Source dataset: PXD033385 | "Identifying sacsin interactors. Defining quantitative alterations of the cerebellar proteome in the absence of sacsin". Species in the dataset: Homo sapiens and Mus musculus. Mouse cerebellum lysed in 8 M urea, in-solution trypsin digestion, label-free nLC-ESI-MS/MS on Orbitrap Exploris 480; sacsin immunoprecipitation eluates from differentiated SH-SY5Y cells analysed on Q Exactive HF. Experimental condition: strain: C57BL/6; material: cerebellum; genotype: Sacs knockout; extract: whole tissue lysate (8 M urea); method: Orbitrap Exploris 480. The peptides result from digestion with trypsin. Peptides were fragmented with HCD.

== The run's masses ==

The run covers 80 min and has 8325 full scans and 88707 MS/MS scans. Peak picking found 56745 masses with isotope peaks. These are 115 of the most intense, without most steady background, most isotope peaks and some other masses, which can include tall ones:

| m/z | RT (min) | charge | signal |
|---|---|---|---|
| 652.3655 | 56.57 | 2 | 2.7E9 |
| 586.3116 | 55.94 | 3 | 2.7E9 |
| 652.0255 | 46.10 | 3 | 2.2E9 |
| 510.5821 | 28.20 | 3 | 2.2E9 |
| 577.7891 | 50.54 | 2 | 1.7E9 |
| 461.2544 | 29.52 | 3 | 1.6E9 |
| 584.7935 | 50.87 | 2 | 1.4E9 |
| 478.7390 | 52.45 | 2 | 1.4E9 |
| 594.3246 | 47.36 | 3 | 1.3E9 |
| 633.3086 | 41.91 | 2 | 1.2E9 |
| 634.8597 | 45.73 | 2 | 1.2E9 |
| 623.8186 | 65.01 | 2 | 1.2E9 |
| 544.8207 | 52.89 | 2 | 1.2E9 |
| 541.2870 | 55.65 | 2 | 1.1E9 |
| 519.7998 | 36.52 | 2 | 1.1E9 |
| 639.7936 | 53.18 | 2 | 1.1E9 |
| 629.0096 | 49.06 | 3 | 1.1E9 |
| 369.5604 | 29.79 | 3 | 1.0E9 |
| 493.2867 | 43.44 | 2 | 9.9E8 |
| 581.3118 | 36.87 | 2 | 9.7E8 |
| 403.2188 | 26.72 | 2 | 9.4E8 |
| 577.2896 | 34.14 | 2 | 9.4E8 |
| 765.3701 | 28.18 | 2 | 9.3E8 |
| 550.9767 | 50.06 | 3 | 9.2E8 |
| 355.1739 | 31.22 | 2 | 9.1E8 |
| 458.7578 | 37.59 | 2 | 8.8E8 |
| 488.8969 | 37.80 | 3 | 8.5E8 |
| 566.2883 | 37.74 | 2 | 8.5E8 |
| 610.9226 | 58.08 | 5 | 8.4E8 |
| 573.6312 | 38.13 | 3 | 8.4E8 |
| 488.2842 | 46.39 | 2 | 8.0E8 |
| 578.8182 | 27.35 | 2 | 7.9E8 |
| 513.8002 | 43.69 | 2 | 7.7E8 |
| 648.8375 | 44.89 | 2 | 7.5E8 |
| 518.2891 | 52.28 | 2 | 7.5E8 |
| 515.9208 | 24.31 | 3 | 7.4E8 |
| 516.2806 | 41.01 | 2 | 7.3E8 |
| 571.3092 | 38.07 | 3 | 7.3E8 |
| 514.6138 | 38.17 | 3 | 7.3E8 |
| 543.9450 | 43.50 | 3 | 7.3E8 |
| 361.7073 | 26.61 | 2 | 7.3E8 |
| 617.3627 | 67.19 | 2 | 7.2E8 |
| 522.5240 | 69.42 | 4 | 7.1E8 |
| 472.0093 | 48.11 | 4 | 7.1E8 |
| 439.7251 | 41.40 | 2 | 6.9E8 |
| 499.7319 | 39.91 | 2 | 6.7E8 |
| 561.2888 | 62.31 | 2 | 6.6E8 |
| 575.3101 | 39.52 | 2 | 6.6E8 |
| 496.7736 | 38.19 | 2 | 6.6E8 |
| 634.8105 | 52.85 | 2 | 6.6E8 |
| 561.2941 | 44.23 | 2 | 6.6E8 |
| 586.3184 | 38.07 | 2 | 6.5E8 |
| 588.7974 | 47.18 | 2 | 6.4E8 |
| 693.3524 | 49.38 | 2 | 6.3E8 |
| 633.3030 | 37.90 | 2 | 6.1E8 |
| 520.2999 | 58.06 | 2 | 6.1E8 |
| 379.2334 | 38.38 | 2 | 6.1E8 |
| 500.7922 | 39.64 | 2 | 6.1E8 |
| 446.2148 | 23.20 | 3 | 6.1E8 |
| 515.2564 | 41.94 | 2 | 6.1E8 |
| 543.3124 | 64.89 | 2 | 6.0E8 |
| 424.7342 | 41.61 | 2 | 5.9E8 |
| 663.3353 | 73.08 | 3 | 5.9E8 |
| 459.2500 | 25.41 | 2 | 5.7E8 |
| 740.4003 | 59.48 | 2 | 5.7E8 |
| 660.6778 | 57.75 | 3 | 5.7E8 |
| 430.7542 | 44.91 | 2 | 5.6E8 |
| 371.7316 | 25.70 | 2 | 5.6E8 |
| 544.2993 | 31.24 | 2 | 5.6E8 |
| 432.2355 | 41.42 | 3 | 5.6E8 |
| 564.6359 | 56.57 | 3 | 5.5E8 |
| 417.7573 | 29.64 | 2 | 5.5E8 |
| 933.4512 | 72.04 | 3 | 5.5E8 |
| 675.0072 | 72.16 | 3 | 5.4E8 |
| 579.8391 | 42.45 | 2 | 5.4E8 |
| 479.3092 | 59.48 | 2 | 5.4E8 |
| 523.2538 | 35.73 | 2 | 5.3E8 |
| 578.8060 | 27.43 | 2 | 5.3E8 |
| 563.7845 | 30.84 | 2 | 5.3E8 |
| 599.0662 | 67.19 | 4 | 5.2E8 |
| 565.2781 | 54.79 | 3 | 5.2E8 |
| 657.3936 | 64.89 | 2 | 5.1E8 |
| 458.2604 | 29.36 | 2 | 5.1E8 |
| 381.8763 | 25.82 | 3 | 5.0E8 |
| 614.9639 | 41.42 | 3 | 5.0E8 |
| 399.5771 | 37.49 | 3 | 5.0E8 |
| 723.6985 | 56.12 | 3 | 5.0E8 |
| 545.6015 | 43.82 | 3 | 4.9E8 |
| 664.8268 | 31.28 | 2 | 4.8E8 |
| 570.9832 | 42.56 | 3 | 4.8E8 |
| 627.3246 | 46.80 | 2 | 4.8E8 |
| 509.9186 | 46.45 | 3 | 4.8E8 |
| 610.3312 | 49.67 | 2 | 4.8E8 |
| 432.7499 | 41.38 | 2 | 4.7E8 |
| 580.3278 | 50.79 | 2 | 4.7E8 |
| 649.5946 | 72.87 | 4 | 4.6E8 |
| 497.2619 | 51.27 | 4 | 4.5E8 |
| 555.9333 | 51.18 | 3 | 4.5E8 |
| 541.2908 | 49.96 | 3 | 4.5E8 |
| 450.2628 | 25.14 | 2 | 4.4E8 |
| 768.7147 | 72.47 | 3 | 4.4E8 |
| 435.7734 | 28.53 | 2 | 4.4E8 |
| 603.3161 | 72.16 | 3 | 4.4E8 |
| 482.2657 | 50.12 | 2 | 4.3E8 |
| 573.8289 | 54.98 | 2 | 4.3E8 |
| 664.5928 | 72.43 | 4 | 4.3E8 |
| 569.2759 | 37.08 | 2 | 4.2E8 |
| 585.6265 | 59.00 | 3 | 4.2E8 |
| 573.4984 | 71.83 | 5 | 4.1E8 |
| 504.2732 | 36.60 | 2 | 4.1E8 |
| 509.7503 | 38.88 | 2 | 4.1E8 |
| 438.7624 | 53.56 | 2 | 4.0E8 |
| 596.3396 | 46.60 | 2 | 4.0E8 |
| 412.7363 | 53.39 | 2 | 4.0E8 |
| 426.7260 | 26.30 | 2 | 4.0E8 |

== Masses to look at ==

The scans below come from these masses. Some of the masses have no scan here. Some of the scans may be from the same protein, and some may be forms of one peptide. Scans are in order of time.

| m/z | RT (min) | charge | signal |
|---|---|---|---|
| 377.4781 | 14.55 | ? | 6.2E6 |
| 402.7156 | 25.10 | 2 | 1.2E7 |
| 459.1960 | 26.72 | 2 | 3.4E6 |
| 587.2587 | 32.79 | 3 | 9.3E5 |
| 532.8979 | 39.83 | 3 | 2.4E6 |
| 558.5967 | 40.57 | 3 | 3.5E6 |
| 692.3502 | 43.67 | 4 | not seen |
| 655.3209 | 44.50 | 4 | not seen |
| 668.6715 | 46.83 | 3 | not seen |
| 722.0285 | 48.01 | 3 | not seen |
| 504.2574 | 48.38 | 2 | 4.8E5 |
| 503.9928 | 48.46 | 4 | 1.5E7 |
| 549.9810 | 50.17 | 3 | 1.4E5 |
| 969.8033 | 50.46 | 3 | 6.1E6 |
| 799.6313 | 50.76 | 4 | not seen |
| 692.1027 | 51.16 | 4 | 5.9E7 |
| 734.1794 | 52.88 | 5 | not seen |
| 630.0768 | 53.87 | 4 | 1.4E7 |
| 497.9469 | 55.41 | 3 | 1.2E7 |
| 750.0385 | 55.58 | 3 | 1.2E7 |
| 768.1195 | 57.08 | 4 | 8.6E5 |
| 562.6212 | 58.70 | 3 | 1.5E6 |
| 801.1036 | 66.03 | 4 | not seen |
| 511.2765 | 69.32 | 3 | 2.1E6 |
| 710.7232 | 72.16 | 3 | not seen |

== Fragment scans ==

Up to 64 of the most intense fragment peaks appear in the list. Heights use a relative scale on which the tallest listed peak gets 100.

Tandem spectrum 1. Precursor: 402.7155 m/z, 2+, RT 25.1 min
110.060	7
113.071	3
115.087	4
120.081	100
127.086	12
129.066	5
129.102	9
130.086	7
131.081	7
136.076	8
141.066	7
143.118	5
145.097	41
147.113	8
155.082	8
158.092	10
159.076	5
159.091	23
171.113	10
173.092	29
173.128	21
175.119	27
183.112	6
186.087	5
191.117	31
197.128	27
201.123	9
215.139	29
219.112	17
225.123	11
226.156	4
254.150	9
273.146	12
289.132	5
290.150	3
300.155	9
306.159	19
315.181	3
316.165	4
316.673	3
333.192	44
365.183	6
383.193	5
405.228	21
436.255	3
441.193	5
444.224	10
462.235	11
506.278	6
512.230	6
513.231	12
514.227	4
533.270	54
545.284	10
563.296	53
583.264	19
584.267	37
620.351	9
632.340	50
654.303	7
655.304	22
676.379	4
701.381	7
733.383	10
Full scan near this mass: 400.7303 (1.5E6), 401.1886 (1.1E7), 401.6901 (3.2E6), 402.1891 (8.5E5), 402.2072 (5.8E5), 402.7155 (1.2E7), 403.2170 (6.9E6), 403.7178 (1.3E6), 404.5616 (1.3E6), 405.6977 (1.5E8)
Fragment annotation:
147.113,y1+
333.192,y2+
462.235,y3+
533.270,y4+
632.340,y5+
316.673,y5++
733.383,y6+
173.092,b2+
129.102,y1-H2O+
130.086,y1-NH3+
315.181,y2-H2O+
316.165,y2-NH3+
444.224,y3-H2O+
155.082,b2-H2O+
254.150,b3-H2O+
145.097,a2+
300.155,VAE internal
159.091,immonium W
ID: ATVAEWK
Confidence: 0.99
Close rivals: none

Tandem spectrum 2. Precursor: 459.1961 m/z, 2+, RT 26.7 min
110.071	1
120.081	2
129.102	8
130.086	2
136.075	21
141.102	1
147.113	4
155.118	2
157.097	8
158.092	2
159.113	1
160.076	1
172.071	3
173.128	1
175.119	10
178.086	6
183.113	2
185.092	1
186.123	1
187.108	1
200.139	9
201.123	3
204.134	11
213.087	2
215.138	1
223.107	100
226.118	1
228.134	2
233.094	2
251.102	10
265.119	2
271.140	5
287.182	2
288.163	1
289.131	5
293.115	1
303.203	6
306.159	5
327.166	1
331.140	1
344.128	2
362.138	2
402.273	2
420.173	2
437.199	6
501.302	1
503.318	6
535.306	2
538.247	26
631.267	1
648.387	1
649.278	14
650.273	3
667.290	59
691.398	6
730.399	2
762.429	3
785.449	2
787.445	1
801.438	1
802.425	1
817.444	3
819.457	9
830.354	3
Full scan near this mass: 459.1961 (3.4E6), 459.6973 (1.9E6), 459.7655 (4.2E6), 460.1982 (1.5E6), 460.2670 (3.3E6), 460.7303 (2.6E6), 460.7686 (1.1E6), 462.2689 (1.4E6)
Fragment annotation:
175.119,y1+
306.159,y2+
437.199,y3+
538.247,y4+
667.290,y5+
830.354,y6+
251.102,b2+
158.092,y1-NH3+
289.131,y2-NH3+
420.173,y3-NH3+
649.278,y5-H2O+
233.094,b2-H2O+
362.138,b3-H2O+
223.107,a2+
265.119,YE-CO internal
293.115,YE internal
136.075,immonium Y
ID: SYETMMR
Confidence: 0.99
Close rivals: none

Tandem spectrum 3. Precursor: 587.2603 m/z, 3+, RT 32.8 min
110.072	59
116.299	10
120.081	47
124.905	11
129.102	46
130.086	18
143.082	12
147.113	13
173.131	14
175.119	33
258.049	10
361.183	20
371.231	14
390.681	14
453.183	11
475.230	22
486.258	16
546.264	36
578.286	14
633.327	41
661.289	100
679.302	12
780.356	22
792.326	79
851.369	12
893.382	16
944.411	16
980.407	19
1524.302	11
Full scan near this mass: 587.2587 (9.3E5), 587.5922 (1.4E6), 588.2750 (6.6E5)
Fragment annotation:
175.119,y1+
361.183,y3+
475.230,y4+
546.264,y5+
661.289,y6+
792.326,y7+
893.382,y8+
980.407,y9+
371.231,b3+
486.258,b4+
633.327,b5+
780.356,b6+
390.681,b6++
120.081,immonium F
ID: KLEDFM[+15.9949]STMDANGER
Confidence: 0.99
Close rivals: none

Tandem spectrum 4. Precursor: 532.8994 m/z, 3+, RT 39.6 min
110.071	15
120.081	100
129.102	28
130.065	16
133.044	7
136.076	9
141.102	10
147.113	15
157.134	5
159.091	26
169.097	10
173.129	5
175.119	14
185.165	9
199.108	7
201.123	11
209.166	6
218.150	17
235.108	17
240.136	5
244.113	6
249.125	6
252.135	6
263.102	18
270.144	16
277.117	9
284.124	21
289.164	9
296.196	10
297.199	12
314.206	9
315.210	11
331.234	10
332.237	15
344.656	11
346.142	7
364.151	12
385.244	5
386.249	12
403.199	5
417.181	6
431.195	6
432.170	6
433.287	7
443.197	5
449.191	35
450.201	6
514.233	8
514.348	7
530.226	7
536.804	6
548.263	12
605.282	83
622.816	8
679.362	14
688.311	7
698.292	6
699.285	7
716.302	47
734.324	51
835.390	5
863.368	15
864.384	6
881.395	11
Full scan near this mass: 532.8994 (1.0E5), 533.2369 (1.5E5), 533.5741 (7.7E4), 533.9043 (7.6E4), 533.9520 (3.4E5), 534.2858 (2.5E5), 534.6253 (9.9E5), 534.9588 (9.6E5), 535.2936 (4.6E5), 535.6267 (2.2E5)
Fragment annotation:
175.119,y1+
289.164,y2+
449.191,y3+
548.263,y4+
605.282,y5+
734.324,y6+
881.395,y7+
530.226,b5+
716.302,b6+
863.368,b7+
432.170,y3-NH3+
698.292,b6-H2O+
249.125,FE-CO internal
277.117,FE internal
120.081,immonium F
133.044,immonium C(cam)
159.091,immonium W
ID: KNDDGWFEGVC[+57.0215]NR
Confidence: 0.99
Close rivals: none

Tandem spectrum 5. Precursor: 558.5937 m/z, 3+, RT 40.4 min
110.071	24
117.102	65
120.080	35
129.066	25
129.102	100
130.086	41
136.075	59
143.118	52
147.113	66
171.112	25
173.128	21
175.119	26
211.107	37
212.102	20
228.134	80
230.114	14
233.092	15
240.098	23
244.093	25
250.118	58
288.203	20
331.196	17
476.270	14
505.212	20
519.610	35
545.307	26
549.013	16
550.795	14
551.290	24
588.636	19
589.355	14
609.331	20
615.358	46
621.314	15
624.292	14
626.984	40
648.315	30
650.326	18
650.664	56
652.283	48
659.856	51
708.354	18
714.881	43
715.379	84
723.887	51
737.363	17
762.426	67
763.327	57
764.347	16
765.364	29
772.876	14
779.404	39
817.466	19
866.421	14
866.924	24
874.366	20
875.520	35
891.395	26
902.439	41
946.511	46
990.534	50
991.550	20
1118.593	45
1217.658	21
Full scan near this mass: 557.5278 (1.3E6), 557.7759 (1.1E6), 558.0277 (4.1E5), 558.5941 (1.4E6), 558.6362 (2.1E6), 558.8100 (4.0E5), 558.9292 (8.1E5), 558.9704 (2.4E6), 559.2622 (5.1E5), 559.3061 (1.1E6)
Fragment annotation:
175.119,y1+
288.203,y2+
545.307,y4+
648.315,y5+
763.327,y6+
891.395,y7+
772.876,y12++
874.366,y7-NH3+
764.347,y12-NH3++
240.098,b2-H2O+
505.212,b4-H2O+
652.283,b5-H2O+
765.364,b6-H2O+
230.114,a2+
110.071,immonium H
120.080,immonium F
ID: EQQHFLQDCQELR
Confidence: 0.99
Close rivals: none

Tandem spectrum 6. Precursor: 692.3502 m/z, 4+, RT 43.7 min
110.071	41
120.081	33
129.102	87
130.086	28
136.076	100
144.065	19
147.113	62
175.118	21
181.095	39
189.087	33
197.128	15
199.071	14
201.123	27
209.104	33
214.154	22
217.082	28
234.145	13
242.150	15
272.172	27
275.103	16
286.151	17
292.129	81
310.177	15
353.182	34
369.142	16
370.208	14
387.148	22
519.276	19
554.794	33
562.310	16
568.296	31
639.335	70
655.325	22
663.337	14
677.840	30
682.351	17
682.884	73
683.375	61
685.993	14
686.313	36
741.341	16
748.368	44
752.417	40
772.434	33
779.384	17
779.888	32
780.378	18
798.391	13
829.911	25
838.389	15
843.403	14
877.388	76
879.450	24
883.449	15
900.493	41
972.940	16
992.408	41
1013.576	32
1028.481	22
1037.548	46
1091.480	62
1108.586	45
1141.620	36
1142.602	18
Fragment annotation:
175.118,y1+
568.296,y6+
639.335,y7+
752.417,y8+
1037.548,y11+
519.276,y11++
1108.586,y12+
554.794,y12++
217.082,b2+
829.911,b16++
199.071,b2-H2O+
387.148,b4-H2O+
189.087,a2+
242.150,IAG internal
370.208,ANAL internal
110.071,immonium H
ID: DTSTIGQERVDSANALAN[+0.9840]GLIAGGHAAR
Confidence: 0.85
Close rivals: none

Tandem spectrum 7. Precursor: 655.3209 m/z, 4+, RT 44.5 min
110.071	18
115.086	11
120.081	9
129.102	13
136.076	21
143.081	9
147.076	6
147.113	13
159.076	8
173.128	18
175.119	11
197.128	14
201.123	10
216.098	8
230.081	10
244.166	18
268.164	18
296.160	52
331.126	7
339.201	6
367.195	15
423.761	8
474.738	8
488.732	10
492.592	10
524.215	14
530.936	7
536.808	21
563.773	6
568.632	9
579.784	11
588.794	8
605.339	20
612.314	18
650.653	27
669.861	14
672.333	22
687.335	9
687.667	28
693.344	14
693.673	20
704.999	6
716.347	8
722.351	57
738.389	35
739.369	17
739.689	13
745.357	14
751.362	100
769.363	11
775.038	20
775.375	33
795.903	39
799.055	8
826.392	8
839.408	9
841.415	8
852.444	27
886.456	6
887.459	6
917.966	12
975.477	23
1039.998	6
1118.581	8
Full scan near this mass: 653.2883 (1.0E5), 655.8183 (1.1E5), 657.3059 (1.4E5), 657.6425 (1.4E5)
Fragment annotation:
175.119,y1+
423.761,y7++
536.808,y9++
605.339,y10++
669.861,y11++
738.389,y12++
492.592,y12+++
795.903,y13++
530.936,y13+++
852.444,y14++
568.632,y14+++
917.966,y15++
612.314,y15+++
975.477,y16++
650.653,y16+++
693.344,y17+++
722.351,y18+++
751.362,y19+++
775.038,y20+++
296.160,b3+
367.195,b4+
197.128,a2+
268.164,a3+
339.201,a4+
115.086,AA-CO internal
143.081,AA internal
159.076,AS internal
216.098,SQ internal
331.126,SQD internal
110.071,immonium H
693.673,y17+++ isotope
775.375,y20+++ isotope
ID: [-17.0265]-QLAASSQDMIDHEHPESTRLTIR
Confidence: 0.99
Close rivals: none

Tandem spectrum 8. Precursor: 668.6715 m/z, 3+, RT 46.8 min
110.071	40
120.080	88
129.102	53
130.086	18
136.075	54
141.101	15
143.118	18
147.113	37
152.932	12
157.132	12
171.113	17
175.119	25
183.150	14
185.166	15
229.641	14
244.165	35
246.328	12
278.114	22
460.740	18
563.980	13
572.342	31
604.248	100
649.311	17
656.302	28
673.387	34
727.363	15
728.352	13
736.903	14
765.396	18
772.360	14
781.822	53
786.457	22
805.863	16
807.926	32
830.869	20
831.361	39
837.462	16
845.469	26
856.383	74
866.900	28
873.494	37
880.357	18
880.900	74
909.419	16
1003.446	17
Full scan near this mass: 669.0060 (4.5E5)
Fragment annotation:
147.113,y1+
572.342,y5+
673.387,y6+
873.494,y8+
656.302,b6+
856.383,b8+
1003.446,b9+
129.102,y1-H2O+
130.086,y1-NH3+
120.080,immonium F
ID: SREGPEAEFQSLTPSQIK
Confidence: 0.90
Close rivals: none

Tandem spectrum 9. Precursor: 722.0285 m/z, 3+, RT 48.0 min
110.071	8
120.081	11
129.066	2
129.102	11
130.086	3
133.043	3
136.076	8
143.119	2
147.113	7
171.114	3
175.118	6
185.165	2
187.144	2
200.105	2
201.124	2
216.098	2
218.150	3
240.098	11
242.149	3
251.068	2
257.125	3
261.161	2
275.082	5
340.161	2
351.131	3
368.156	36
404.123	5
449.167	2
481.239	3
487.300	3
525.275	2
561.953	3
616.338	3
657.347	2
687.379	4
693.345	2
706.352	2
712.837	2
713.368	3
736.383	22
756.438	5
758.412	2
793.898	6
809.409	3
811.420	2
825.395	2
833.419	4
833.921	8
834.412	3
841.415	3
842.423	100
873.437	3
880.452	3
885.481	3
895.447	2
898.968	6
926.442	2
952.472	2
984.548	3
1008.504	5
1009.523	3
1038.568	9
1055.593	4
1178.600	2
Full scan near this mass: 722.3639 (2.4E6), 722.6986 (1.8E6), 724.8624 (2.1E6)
Fragment annotation:
175.118,y1+
487.300,y4+
616.338,y5+
687.379,y6+
758.412,y7+
657.347,y12++
736.383,y14++
793.898,y15++
842.423,y16++
898.968,y17++
240.098,b2+
368.156,b3+
481.239,b4+
833.419,y16-H2O++
833.921,y16-NH3++
351.131,b3-NH3+
340.161,a3+
216.098,GTG internal
242.149,QL internal
257.125,QQ internal
ID: [-17.0265]-QQQLPDGTGRDLNAAEALQR
Confidence: 0.99
Close rivals: none

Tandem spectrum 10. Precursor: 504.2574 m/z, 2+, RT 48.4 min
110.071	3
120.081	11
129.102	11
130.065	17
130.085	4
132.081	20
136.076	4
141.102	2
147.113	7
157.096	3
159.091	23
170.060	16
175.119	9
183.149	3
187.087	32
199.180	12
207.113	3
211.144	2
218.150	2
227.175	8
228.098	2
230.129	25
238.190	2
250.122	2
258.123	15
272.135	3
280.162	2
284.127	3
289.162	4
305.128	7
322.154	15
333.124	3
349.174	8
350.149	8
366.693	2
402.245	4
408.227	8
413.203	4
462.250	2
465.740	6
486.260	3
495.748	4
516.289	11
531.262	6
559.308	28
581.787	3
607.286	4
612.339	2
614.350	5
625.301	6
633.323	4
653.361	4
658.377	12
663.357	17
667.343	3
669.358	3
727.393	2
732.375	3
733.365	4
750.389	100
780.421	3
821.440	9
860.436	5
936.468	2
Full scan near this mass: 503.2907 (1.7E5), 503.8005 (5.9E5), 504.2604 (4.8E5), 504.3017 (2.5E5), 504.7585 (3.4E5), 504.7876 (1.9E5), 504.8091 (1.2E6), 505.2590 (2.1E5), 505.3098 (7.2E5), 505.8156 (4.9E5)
Fragment annotation:
175.119,y1+
289.162,y2+
402.245,y3+
516.289,y4+
663.357,y5+
750.389,y6+
936.468,y7+
258.123,b2+
272.135,y2-NH3+
732.375,y6-H2O+
733.365,y6-NH3+
366.693,y6-H2O++
230.129,a2+
495.748,prec-NH3++
120.081,immonium F
159.091,immonium W
ID: AWSFNINR
Confidence: 0.99
Close rivals: none

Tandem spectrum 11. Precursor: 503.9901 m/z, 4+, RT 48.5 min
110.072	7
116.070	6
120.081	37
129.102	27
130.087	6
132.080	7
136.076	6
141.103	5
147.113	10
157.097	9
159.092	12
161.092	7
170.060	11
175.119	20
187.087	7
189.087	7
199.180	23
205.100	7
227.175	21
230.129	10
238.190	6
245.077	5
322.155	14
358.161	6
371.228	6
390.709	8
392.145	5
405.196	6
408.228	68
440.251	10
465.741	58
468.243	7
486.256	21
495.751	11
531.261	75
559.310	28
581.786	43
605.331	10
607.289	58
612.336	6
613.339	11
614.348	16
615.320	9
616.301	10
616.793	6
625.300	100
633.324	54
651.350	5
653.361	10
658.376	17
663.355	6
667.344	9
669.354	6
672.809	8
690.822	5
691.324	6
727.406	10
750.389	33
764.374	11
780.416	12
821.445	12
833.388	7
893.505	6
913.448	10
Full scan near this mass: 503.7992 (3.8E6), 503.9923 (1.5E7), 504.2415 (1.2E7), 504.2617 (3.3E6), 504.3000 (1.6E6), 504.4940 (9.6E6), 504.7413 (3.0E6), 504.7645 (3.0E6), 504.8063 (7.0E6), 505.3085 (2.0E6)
Relative to scan 3, this peptide measures about 253.17 Da heavier. Shared peaks include scan 3's b3+, b4+, b5+ and y1+.
Fragment annotation:
175.119,y1+
408.228,y7++
465.741,y8++
531.261,y9++
581.786,y10++
625.300,y11++
690.822,y12++
371.228,b3+
486.256,b4+
633.324,b5+
613.339,y5-NH3+
913.448,y8-NH3+
616.793,y11-NH3++
468.243,b4-H2O+
616.301,b5-NH3+
833.388,b7-H2O+
605.331,a5+
161.092,ST-CO internal
189.087,ST internal
245.077,ED internal
358.161,LED internal
392.145,EDF internal
120.081,immonium F
691.324,y12++ isotope
ID: KLEDFMSTMDANGERIR
Confidence: 0.90
Close rivals: none

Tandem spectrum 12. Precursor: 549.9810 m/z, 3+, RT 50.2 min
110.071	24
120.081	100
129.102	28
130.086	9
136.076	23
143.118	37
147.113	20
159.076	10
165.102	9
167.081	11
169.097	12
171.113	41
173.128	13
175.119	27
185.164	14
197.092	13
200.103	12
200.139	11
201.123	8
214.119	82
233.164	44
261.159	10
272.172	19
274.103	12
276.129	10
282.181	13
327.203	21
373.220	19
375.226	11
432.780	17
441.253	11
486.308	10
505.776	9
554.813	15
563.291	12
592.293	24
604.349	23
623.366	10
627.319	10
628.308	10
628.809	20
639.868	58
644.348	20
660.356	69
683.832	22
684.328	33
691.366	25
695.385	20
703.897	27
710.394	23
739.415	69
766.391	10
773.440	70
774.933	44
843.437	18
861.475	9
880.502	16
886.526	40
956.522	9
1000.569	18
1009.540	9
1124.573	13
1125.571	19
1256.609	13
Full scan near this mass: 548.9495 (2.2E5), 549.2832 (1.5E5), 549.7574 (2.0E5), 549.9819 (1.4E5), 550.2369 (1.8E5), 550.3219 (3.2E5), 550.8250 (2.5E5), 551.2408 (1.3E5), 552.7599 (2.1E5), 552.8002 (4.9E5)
Fragment annotation:
175.119,y1+
432.780,y7++
554.813,y9++
604.349,y10++
639.868,y11++
703.897,y12++
739.415,y13++
774.933,y14++
171.113,b2+
695.385,y12-NH3++
143.118,a2+
110.071,immonium H
ID: VAAQAVEDVLHIARR
Confidence: 0.99
Close rivals: none
Likely interfering peptide: VNILGEVVEK (2+), giving y1+ 147.113, b2+ 214.119, b3+ 327.203, y3+ 375.226, y6+ 660.356, y7+ 773.440, y8+ 886.526, y9+ 1000.569

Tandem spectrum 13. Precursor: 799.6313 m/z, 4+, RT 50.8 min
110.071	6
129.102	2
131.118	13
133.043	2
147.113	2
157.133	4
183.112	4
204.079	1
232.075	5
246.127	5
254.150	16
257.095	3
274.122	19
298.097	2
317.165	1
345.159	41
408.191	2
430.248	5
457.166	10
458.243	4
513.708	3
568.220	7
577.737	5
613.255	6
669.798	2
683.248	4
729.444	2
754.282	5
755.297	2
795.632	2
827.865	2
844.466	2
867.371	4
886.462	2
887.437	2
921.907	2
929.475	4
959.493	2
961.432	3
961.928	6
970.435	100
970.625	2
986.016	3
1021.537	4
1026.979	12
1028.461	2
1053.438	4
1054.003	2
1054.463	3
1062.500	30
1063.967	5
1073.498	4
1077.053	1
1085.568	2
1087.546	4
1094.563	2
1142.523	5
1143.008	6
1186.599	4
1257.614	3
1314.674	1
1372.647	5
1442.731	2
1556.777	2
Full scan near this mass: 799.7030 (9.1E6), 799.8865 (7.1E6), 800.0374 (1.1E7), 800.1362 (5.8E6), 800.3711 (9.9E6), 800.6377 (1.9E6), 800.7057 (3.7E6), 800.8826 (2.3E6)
Fragment annotation:
147.113,y1+
729.444,y6+
844.466,y7+
959.493,y8+
1087.546,y9+
1314.674,y11+
1442.731,y12+
929.475,y16++
986.016,y17++
1021.537,y18++
1085.568,y19++
298.097,b2+
457.166,b7++
513.708,b8++
577.737,b9++
613.255,b10++
669.798,b11++
827.865,b14++
129.102,y1-H2O+
1077.053,y19-NH3++
110.071,immonium H
133.043,immonium C(cam)
ID: HC[+57.0215]AYEHDIQALSTQVQQVQDDGQRLQK
Confidence: 0.90
Close rivals: none
Likely interfering peptide: LC[+57.0215]AIPNLRENYGELADC[+57.0215]C[+57.0215]TK (3+), giving b2+ 274.122, b3+ 345.159, y3+ 408.191, b4+ 458.243, y4+ 568.220, y5+ 683.248, y6+ 754.282, y7+ 867.371, y9+ 1053.438

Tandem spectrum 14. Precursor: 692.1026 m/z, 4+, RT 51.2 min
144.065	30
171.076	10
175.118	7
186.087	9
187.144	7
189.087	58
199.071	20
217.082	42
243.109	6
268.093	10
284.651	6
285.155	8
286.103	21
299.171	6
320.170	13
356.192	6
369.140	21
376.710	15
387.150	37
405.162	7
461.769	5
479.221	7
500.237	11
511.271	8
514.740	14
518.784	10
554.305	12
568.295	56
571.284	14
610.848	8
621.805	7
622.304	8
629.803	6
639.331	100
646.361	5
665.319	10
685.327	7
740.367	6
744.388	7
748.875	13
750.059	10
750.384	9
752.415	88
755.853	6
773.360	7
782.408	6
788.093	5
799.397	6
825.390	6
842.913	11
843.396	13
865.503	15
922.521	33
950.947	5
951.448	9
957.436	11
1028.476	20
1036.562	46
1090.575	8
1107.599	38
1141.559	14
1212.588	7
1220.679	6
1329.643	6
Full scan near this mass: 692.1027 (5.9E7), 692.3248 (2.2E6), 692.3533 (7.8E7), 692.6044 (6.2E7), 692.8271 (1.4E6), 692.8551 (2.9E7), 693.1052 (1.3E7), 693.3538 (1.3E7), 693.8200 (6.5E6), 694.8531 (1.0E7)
Relative to scan 6, this peptide measures about 0.99 Da lighter. Shared peaks include scan 6's b2+, y1+, y6+, y7+ and y8+. Moved by the same mass, divided by the ion's charge: that scan's y11+ to 1036.562, y11++ to 518.784, y12+ to 1107.599, y12++ to 554.305.
Fragment annotation:
175.118,y1+
511.271,y5+
568.295,y6+
284.651,y6++
639.331,y7+
320.170,y7++
752.415,y8+
376.710,y8++
865.503,y9+
922.521,y10+
461.769,y10++
1036.562,y11+
518.784,y11++
1107.599,y12+
554.305,y12++
1220.679,y13+
610.848,y13++
646.361,y14++
782.408,y17++
750.059,y23+++
217.082,b2+
405.162,b4+
773.360,b15++
950.947,b19++
622.304,y7-NH3+
1090.575,y12-NH3+
199.071,b2-H2O+
286.103,b3-H2O+
387.150,b4-H2O+
500.237,b5-H2O+
189.087,a2+
186.087,GQ internal
243.109,ANG internal
285.155,NGL internal
299.171,IGQ internal
356.192,LANG internal
951.448,b19++ isotope
ID: DTSTIGQERVDSANALANGLIAGGHAAR
Confidence: 0.99
Close rivals: none

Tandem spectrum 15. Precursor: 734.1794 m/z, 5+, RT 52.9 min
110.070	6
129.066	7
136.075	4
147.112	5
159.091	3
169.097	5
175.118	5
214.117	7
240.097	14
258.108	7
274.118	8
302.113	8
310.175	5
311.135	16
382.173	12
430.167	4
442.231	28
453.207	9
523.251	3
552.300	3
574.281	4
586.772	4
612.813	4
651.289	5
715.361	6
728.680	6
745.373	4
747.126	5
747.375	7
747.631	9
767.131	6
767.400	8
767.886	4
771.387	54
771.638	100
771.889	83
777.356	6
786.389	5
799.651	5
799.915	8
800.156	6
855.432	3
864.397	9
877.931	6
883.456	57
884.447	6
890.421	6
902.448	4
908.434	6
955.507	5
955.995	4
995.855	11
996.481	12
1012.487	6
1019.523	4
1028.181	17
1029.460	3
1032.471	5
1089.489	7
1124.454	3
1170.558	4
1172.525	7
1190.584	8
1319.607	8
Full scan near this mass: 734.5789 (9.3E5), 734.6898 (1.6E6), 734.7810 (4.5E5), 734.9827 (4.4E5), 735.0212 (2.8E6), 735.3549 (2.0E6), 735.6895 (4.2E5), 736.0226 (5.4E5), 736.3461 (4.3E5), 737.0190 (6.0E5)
Fragment annotation:
175.118,y1+
745.373,y6+
908.434,y7+
523.251,y8++
995.855,y26+++
1028.181,y27+++
258.108,b2+
890.421,y7-H2O+
240.097,b2-H2O+
311.135,b3-H2O+
382.173,b4-H2O+
453.207,b5-H2O+
110.070,immonium H
136.075,immonium Y
ID: EQAAALPPALSHTPEVQGRVPTLEQHYEELQAR at M+1
Confidence: 0.55
Close rivals: none

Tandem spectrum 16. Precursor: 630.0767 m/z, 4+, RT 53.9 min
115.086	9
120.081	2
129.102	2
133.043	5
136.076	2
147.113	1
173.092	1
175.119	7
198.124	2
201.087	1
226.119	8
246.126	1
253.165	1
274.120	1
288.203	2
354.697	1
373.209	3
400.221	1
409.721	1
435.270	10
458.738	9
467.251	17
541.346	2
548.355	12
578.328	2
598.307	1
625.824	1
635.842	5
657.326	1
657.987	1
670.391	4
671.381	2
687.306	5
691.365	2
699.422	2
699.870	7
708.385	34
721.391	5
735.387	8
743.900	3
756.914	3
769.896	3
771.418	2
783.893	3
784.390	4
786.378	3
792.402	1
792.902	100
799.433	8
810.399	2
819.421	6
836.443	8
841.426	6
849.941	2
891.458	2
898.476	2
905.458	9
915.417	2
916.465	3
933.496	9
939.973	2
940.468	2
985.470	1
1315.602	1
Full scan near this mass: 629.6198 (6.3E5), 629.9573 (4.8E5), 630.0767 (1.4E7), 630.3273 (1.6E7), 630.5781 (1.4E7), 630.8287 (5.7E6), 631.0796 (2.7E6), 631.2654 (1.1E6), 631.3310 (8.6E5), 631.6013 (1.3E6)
Fragment annotation:
175.119,y1+
288.203,y2+
435.270,y3+
548.355,y4+
708.385,y5+
354.697,y5++
836.443,y6+
933.496,y7+
467.251,y7++
810.399,y13++
541.346,b5+
670.391,b6+
799.433,b7+
400.221,b7++
578.328,b10++
635.842,b11++
699.870,b12++
735.387,b13++
792.902,b14++
841.426,b15++
905.458,b16++
985.470,b17++
691.365,y5-NH3+
819.421,y6-NH3+
916.465,y7-NH3+
458.738,y7-NH3++
253.165,b2-NH3+
783.893,b14-H2O++
784.390,b14-NH3++
625.824,prec-NH3++++
198.124,PQ-CO internal
226.119,PQ internal
246.126,C[+57.0215]L-CO internal
274.120,C[+57.0215]L internal
120.081,immonium F
133.043,immonium C(cam)
ID: LRTLGEEVTRDQADPQC[+57.0215]LFLR
Confidence: 0.99
Close rivals: none

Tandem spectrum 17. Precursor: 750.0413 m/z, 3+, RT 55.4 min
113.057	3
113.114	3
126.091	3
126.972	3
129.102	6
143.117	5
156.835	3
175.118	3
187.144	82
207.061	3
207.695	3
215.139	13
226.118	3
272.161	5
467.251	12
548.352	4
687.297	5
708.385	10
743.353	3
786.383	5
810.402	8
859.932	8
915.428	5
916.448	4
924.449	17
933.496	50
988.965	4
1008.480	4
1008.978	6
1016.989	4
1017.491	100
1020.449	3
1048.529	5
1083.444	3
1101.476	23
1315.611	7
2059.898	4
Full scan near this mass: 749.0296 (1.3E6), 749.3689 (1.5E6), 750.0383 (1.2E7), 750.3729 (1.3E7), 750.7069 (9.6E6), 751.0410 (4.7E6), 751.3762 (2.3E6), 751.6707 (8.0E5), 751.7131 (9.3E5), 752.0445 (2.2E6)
Relative to scan 16, the neutral mass is about 269.18 Da lighter. The peaks in common include scan 16's y1+, y4+, y5+, y7+, y7++ and y13++.
Fragment annotation:
175.118,y1+
548.352,y4+
708.385,y5+
933.496,y7+
467.251,y7++
1048.529,y8+
810.402,y13++
859.932,y14++
924.449,y15++
988.965,y16++
1017.491,y17++
215.139,b2+
272.161,b3+
1315.611,b12+
1008.480,y17-H2O++
1008.978,y17-NH3++
187.144,a2+
226.118,PQ internal
ID: TLGEEVTRDQADPQC[+57.0215]LFLR
Confidence: 0.99
Close rivals: none

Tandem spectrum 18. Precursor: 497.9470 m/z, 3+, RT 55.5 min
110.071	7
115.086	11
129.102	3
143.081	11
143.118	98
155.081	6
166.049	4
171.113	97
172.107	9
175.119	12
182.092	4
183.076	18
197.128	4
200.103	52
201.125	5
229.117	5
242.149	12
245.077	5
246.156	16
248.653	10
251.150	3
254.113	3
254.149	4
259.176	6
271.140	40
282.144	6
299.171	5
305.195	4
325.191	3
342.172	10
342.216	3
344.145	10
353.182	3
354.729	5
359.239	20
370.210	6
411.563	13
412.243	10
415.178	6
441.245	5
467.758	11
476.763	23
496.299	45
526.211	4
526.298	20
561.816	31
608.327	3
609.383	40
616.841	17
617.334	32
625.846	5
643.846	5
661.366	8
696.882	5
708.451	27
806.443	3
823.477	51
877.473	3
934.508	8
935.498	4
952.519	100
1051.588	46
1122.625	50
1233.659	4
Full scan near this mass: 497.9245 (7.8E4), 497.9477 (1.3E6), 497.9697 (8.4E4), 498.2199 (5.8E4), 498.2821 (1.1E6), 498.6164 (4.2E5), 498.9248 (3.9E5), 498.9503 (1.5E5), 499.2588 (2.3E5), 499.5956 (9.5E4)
Compared with scan 12, this peptide measures about 156.10 Da lighter. Recurring here: that scan's b2+ and y1+. Moved by the same mass, divided by the ion's charge: that scan's y7++ to 354.729 (y6++ here), y9++ to 476.763 (y8++ here), y10++ to 526.298 (y9++ here), y11++ to 561.816 (y10++ here), y12++ to 625.846 (y11++ here).
Fragment annotation:
175.119,y1+
246.156,y2+
359.239,y3+
496.299,y4+
248.653,y4++
609.383,y5+
305.195,y5++
708.451,y6+
354.729,y6++
823.477,y7+
412.243,y7++
952.519,y8+
476.763,y8++
1051.588,y9+
526.298,y9++
1122.625,y10+
561.816,y10++
625.846,y11++
661.366,y12++
696.882,y13++
171.113,b2+
242.149,b3+
370.210,b4+
441.245,b5+
342.216,y3-NH3+
806.443,y7-NH3+
934.508,y8-H2O+
935.498,y8-NH3+
467.758,y8-H2O++
1233.659,y11-NH3+
616.841,y11-H2O++
617.334,y11-NH3++
353.182,b4-NH3+
143.118,a2+
115.086,AA-CO internal
143.081,AA internal
172.107,AQ-CO internal
200.103,AQ internal
229.117,VE internal
245.077,ED internal
251.150,LH internal
271.140,AAQ internal
299.171,QAV internal
344.145,VED internal
110.071,immonium H
ID: VAAQAVEDVLHIAR
Confidence: 0.99
Close rivals: none

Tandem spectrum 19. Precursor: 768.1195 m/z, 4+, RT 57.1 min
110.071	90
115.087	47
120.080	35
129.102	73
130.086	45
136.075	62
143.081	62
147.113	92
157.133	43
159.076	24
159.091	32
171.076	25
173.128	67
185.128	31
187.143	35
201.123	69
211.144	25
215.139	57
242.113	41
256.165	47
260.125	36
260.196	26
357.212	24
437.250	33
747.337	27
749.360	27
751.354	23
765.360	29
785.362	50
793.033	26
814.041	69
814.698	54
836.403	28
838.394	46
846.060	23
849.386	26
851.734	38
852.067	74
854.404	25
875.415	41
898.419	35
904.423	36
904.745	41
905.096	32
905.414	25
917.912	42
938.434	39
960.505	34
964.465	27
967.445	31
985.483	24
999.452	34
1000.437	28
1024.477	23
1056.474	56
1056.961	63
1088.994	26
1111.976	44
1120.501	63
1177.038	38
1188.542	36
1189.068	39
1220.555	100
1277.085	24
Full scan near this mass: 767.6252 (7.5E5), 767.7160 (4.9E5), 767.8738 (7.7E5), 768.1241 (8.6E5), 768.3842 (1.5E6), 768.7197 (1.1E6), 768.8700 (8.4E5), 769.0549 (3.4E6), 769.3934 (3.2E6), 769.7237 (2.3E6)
Fragment annotation:
147.113,y1+
765.360,y5+
836.403,y6+
964.465,y7+
849.386,y13++
917.912,y14++
999.452,y15++
1056.474,y16++
1120.501,y17++
747.337,y17+++
1177.038,y18++
1220.555,y19++
814.041,y19+++
1277.085,y20++
851.734,y20+++
875.415,y21+++
904.423,y22+++
143.081,b2+
256.165,b3+
357.212,b4+
129.102,y1-H2O+
130.086,y1-NH3+
967.445,y15-CH4SO++
1111.976,y17-NH3++
115.087,a2+
157.133,AL-CO internal
159.076,SA internal
173.128,LS-CO internal
185.128,AL internal
187.143,LT-CO internal
201.123,LS internal
215.139,LT internal
242.113,TSA-H2O internal
260.125,TSA internal
110.071,immonium H
136.075,immonium Y
159.091,immonium W
852.067,y20+++ isotope
ID: AALTSALSIQNYHLEC[+57.0215]TETQAWM[+15.9949]REK at M+2
Confidence: 0.65
Close rivals: AALTSALSIQNYHLEC[+57.0215]TETQAW[+15.9949]MREK at M+2 (confidence 0.30)
The doubt is over which residue is modified.

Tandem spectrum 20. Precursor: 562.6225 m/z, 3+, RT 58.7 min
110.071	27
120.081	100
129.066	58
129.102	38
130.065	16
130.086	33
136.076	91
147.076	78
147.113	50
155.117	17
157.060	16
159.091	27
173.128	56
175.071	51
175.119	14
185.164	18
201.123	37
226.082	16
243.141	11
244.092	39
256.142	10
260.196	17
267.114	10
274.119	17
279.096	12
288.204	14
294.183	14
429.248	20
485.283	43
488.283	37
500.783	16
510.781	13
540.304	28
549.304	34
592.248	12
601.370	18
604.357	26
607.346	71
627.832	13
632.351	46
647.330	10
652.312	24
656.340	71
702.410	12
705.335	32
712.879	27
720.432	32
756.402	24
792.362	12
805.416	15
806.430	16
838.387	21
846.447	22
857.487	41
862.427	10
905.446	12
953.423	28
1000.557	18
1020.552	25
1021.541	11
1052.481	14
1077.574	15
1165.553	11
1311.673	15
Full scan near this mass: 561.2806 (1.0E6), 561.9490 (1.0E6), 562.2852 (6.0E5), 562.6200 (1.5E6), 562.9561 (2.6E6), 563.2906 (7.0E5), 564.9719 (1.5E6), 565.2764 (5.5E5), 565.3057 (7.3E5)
Fragment annotation:
147.113,y1+
260.196,y2+
607.346,y5+
720.432,y6+
857.487,y7+
429.248,y7++
1020.552,y8+
510.781,y8++
627.832,y10++
1311.673,y11+
656.340,y11++
712.879,y12++
756.402,y13++
175.071,b2+
129.102,y1-H2O+
130.086,y1-NH3+
647.330,y11-H2O++
157.060,b2-H2O+
244.092,b3-H2O+
147.076,a2+
173.128,SL-CO internal
201.123,SL internal
110.071,immonium H
120.081,immonium F
136.076,immonium Y
ID: SSSLGSFYHLPSYLK
Confidence: 0.99
Close rivals: none

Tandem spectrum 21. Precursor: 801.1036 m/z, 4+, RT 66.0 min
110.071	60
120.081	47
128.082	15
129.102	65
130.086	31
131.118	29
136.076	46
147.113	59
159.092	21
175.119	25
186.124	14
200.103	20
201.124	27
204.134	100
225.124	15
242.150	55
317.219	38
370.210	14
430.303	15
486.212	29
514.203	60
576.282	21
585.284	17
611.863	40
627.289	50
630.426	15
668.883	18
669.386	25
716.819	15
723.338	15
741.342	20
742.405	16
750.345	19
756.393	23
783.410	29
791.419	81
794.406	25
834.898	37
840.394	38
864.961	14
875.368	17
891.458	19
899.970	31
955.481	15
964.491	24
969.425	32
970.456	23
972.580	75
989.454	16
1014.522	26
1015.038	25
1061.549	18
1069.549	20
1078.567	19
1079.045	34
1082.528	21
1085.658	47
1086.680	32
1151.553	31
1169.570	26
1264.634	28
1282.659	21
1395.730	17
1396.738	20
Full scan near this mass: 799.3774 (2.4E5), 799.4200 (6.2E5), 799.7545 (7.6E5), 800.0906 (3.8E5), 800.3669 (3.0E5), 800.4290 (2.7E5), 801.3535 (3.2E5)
Fragment annotation:
147.113,y1+
989.454,y8+
716.819,y12++
875.368,y14++
200.103,b2+
794.406,b6+
129.102,y1-H2O+
130.086,y1-NH3+
969.425,b17-NH3++
110.071,immonium H
120.081,immonium F
136.076,immonium Y
159.092,immonium W
ID: AQQFYRDAAEAEAWMGEQELHM[+15.9949]MGQEK at M+1
Confidence: 0.35
Close rivals: AQQFYRDAAEAEAWMGEQELHMM[+15.9949]GQEK at M+1 (confidence 0.25)
The doubt is over which residue is modified.

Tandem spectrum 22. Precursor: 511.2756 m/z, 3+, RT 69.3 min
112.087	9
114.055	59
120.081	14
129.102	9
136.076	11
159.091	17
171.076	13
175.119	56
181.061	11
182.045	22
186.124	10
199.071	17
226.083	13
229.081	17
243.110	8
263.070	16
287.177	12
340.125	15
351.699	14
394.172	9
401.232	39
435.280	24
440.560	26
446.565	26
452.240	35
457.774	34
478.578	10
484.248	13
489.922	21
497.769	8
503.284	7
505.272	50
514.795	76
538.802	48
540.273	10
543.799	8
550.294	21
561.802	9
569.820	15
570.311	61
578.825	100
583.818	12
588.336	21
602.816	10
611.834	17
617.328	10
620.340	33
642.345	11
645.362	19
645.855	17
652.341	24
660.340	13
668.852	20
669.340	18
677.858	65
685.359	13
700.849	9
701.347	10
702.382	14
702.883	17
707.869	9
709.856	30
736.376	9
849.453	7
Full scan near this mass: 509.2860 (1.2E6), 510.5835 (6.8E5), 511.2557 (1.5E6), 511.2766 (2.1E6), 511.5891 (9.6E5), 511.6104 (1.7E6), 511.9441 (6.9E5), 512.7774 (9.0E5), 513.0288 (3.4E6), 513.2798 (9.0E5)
Fragment annotation:
175.119,y1+
435.280,y3+
550.294,y4+
736.376,y5+
849.453,y6+
503.284,y7++
538.802,y8++
588.336,y9++
645.362,y10++
702.382,y11++
243.110,b2+
226.083,b2-NH3+
340.125,b3-NH3+
540.273,b9-H2O++
505.272,prec-H2O+++
112.087,immonium R-NH3
120.081,immonium F
159.091,immonium W
702.883,y11++ isotope
ID: QNNVARLWDFLR
Confidence: 0.99
Close rivals: none

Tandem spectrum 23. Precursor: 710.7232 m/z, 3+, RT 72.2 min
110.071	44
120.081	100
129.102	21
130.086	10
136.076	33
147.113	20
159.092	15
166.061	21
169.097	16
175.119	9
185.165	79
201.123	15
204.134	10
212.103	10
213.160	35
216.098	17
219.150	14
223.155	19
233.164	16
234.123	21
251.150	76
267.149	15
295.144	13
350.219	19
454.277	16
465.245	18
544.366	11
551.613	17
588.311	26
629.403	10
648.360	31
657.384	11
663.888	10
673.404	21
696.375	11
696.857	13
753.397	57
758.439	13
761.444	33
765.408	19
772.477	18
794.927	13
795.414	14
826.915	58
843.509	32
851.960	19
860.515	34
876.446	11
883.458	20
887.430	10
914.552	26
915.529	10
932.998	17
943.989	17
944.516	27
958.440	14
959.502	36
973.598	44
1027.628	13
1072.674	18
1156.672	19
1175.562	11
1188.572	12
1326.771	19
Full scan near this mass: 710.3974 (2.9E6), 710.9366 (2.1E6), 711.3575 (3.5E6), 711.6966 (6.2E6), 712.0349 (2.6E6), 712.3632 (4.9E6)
Fragment annotation:
147.113,y1+
544.366,y5+
673.404,y6+
772.477,y7+
843.509,y8+
914.552,y9+
1027.628,y10+
1156.672,y11+
1326.771,y13+
663.888,y13++
851.960,y16++
959.502,y18++
213.160,b2+
129.102,y1-H2O+
130.086,y1-NH3+
185.165,a2+
120.081,immonium F
ID: LVSQDNFGLELAAVEAAVRK
Confidence: 0.99
Close rivals: none

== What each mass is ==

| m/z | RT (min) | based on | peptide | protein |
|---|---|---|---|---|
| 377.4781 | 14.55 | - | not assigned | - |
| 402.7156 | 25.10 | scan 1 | ATVAEWK | Sptbn2 |
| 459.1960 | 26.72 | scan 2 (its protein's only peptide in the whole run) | SYETMMR | Reep2 (rests on one peptide) |
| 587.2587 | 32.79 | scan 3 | KLEDFM[+15.9949]STMDANGER | Sptbn2 |
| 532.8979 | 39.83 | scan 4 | KNDDGWFEGVC[+57.0215]NR | Abi1 |
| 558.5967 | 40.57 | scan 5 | EQQHFLQDCQELR | Sptbn2 |
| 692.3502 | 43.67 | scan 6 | DTSTIGQERVDSANALAN[+0.9840]GLIAGGHAAR | Sptbn2 |
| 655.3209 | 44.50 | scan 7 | [-17.0265]-QLAASSQDMIDHEHPESTRLTIR | Sptbn2 |
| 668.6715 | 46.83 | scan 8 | SREGPEAEFQSLTPSQIK | Uncharacterized protein C1orf198 homolog (Q8C3W1) |
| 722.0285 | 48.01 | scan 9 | [-17.0265]-QQQLPDGTGRDLNAAEALQR | Sptbn2 |
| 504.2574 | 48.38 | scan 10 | AWSFNINR | Nadk2 |
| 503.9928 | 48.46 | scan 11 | KLEDFMSTMDANGERIR | Sptbn2 |
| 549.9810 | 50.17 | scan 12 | VAAQAVEDVLHIARR | Nadk2 |
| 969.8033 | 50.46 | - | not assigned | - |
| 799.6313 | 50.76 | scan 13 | HC[+57.0215]AYEHDIQALSTQVQQVQDDGQRLQK | Sptbn2 |
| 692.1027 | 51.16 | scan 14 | DTSTIGQERVDSANALANGLIAGGHAAR | Sptbn2 |
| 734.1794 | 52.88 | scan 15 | EQAAALPPALSHTPEVQGRVPTLEQHYEELQAR at M+1 (uncertain) | Sptbn2, if the peptide is right |
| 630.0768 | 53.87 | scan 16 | LRTLGEEVTRDQADPQC[+57.0215]LFLR | Sptbn2 |
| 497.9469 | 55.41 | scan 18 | VAAQAVEDVLHIAR | Nadk2 |
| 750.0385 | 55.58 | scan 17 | TLGEEVTRDQADPQC[+57.0215]LFLR | Sptbn2 |
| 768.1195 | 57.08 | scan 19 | AALTSALSIQNYHLEC[+57.0215]TETQAWM[+15.9949]REK at M+2 (site uncertain) | Sptbn2 |
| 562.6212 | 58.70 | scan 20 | SSSLGSFYHLPSYLK | Htt |
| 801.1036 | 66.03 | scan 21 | AQQFYRDAAEAEAWMGEQELHM[+15.9949]MGQEK at M+1 (only a guess) | Sptbn2, if the peptide is right |
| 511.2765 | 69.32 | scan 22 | QNNVARLWDFLR | Sptbn2 |
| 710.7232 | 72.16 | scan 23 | LVSQDNFGLELAAVEAAVRK | Sptbn2 |

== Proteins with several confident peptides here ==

- Scans 1, 3, 5, 6, 7, 9, 11, 13, 14, 16, 17, 19, 22 and 23: 13 peptides of Spectrin beta chain (Sptbn2, Q68FG2). These scans cover residues 447-466, 506-517, 952-977, 1124-1144, 1213-1229, 1279-1291, 1646-1668, 1742-1776, 1821-1840 and 1842-1868 of its 2388 residues. Scans 15 and 21 may belong here too.
- Scans 10, 12 and 18: 3 peptides of NAD kinase 2, mitochondrial (Nadk2, Q8C5H8). These scans cover residues 328-350 of its 452 residues.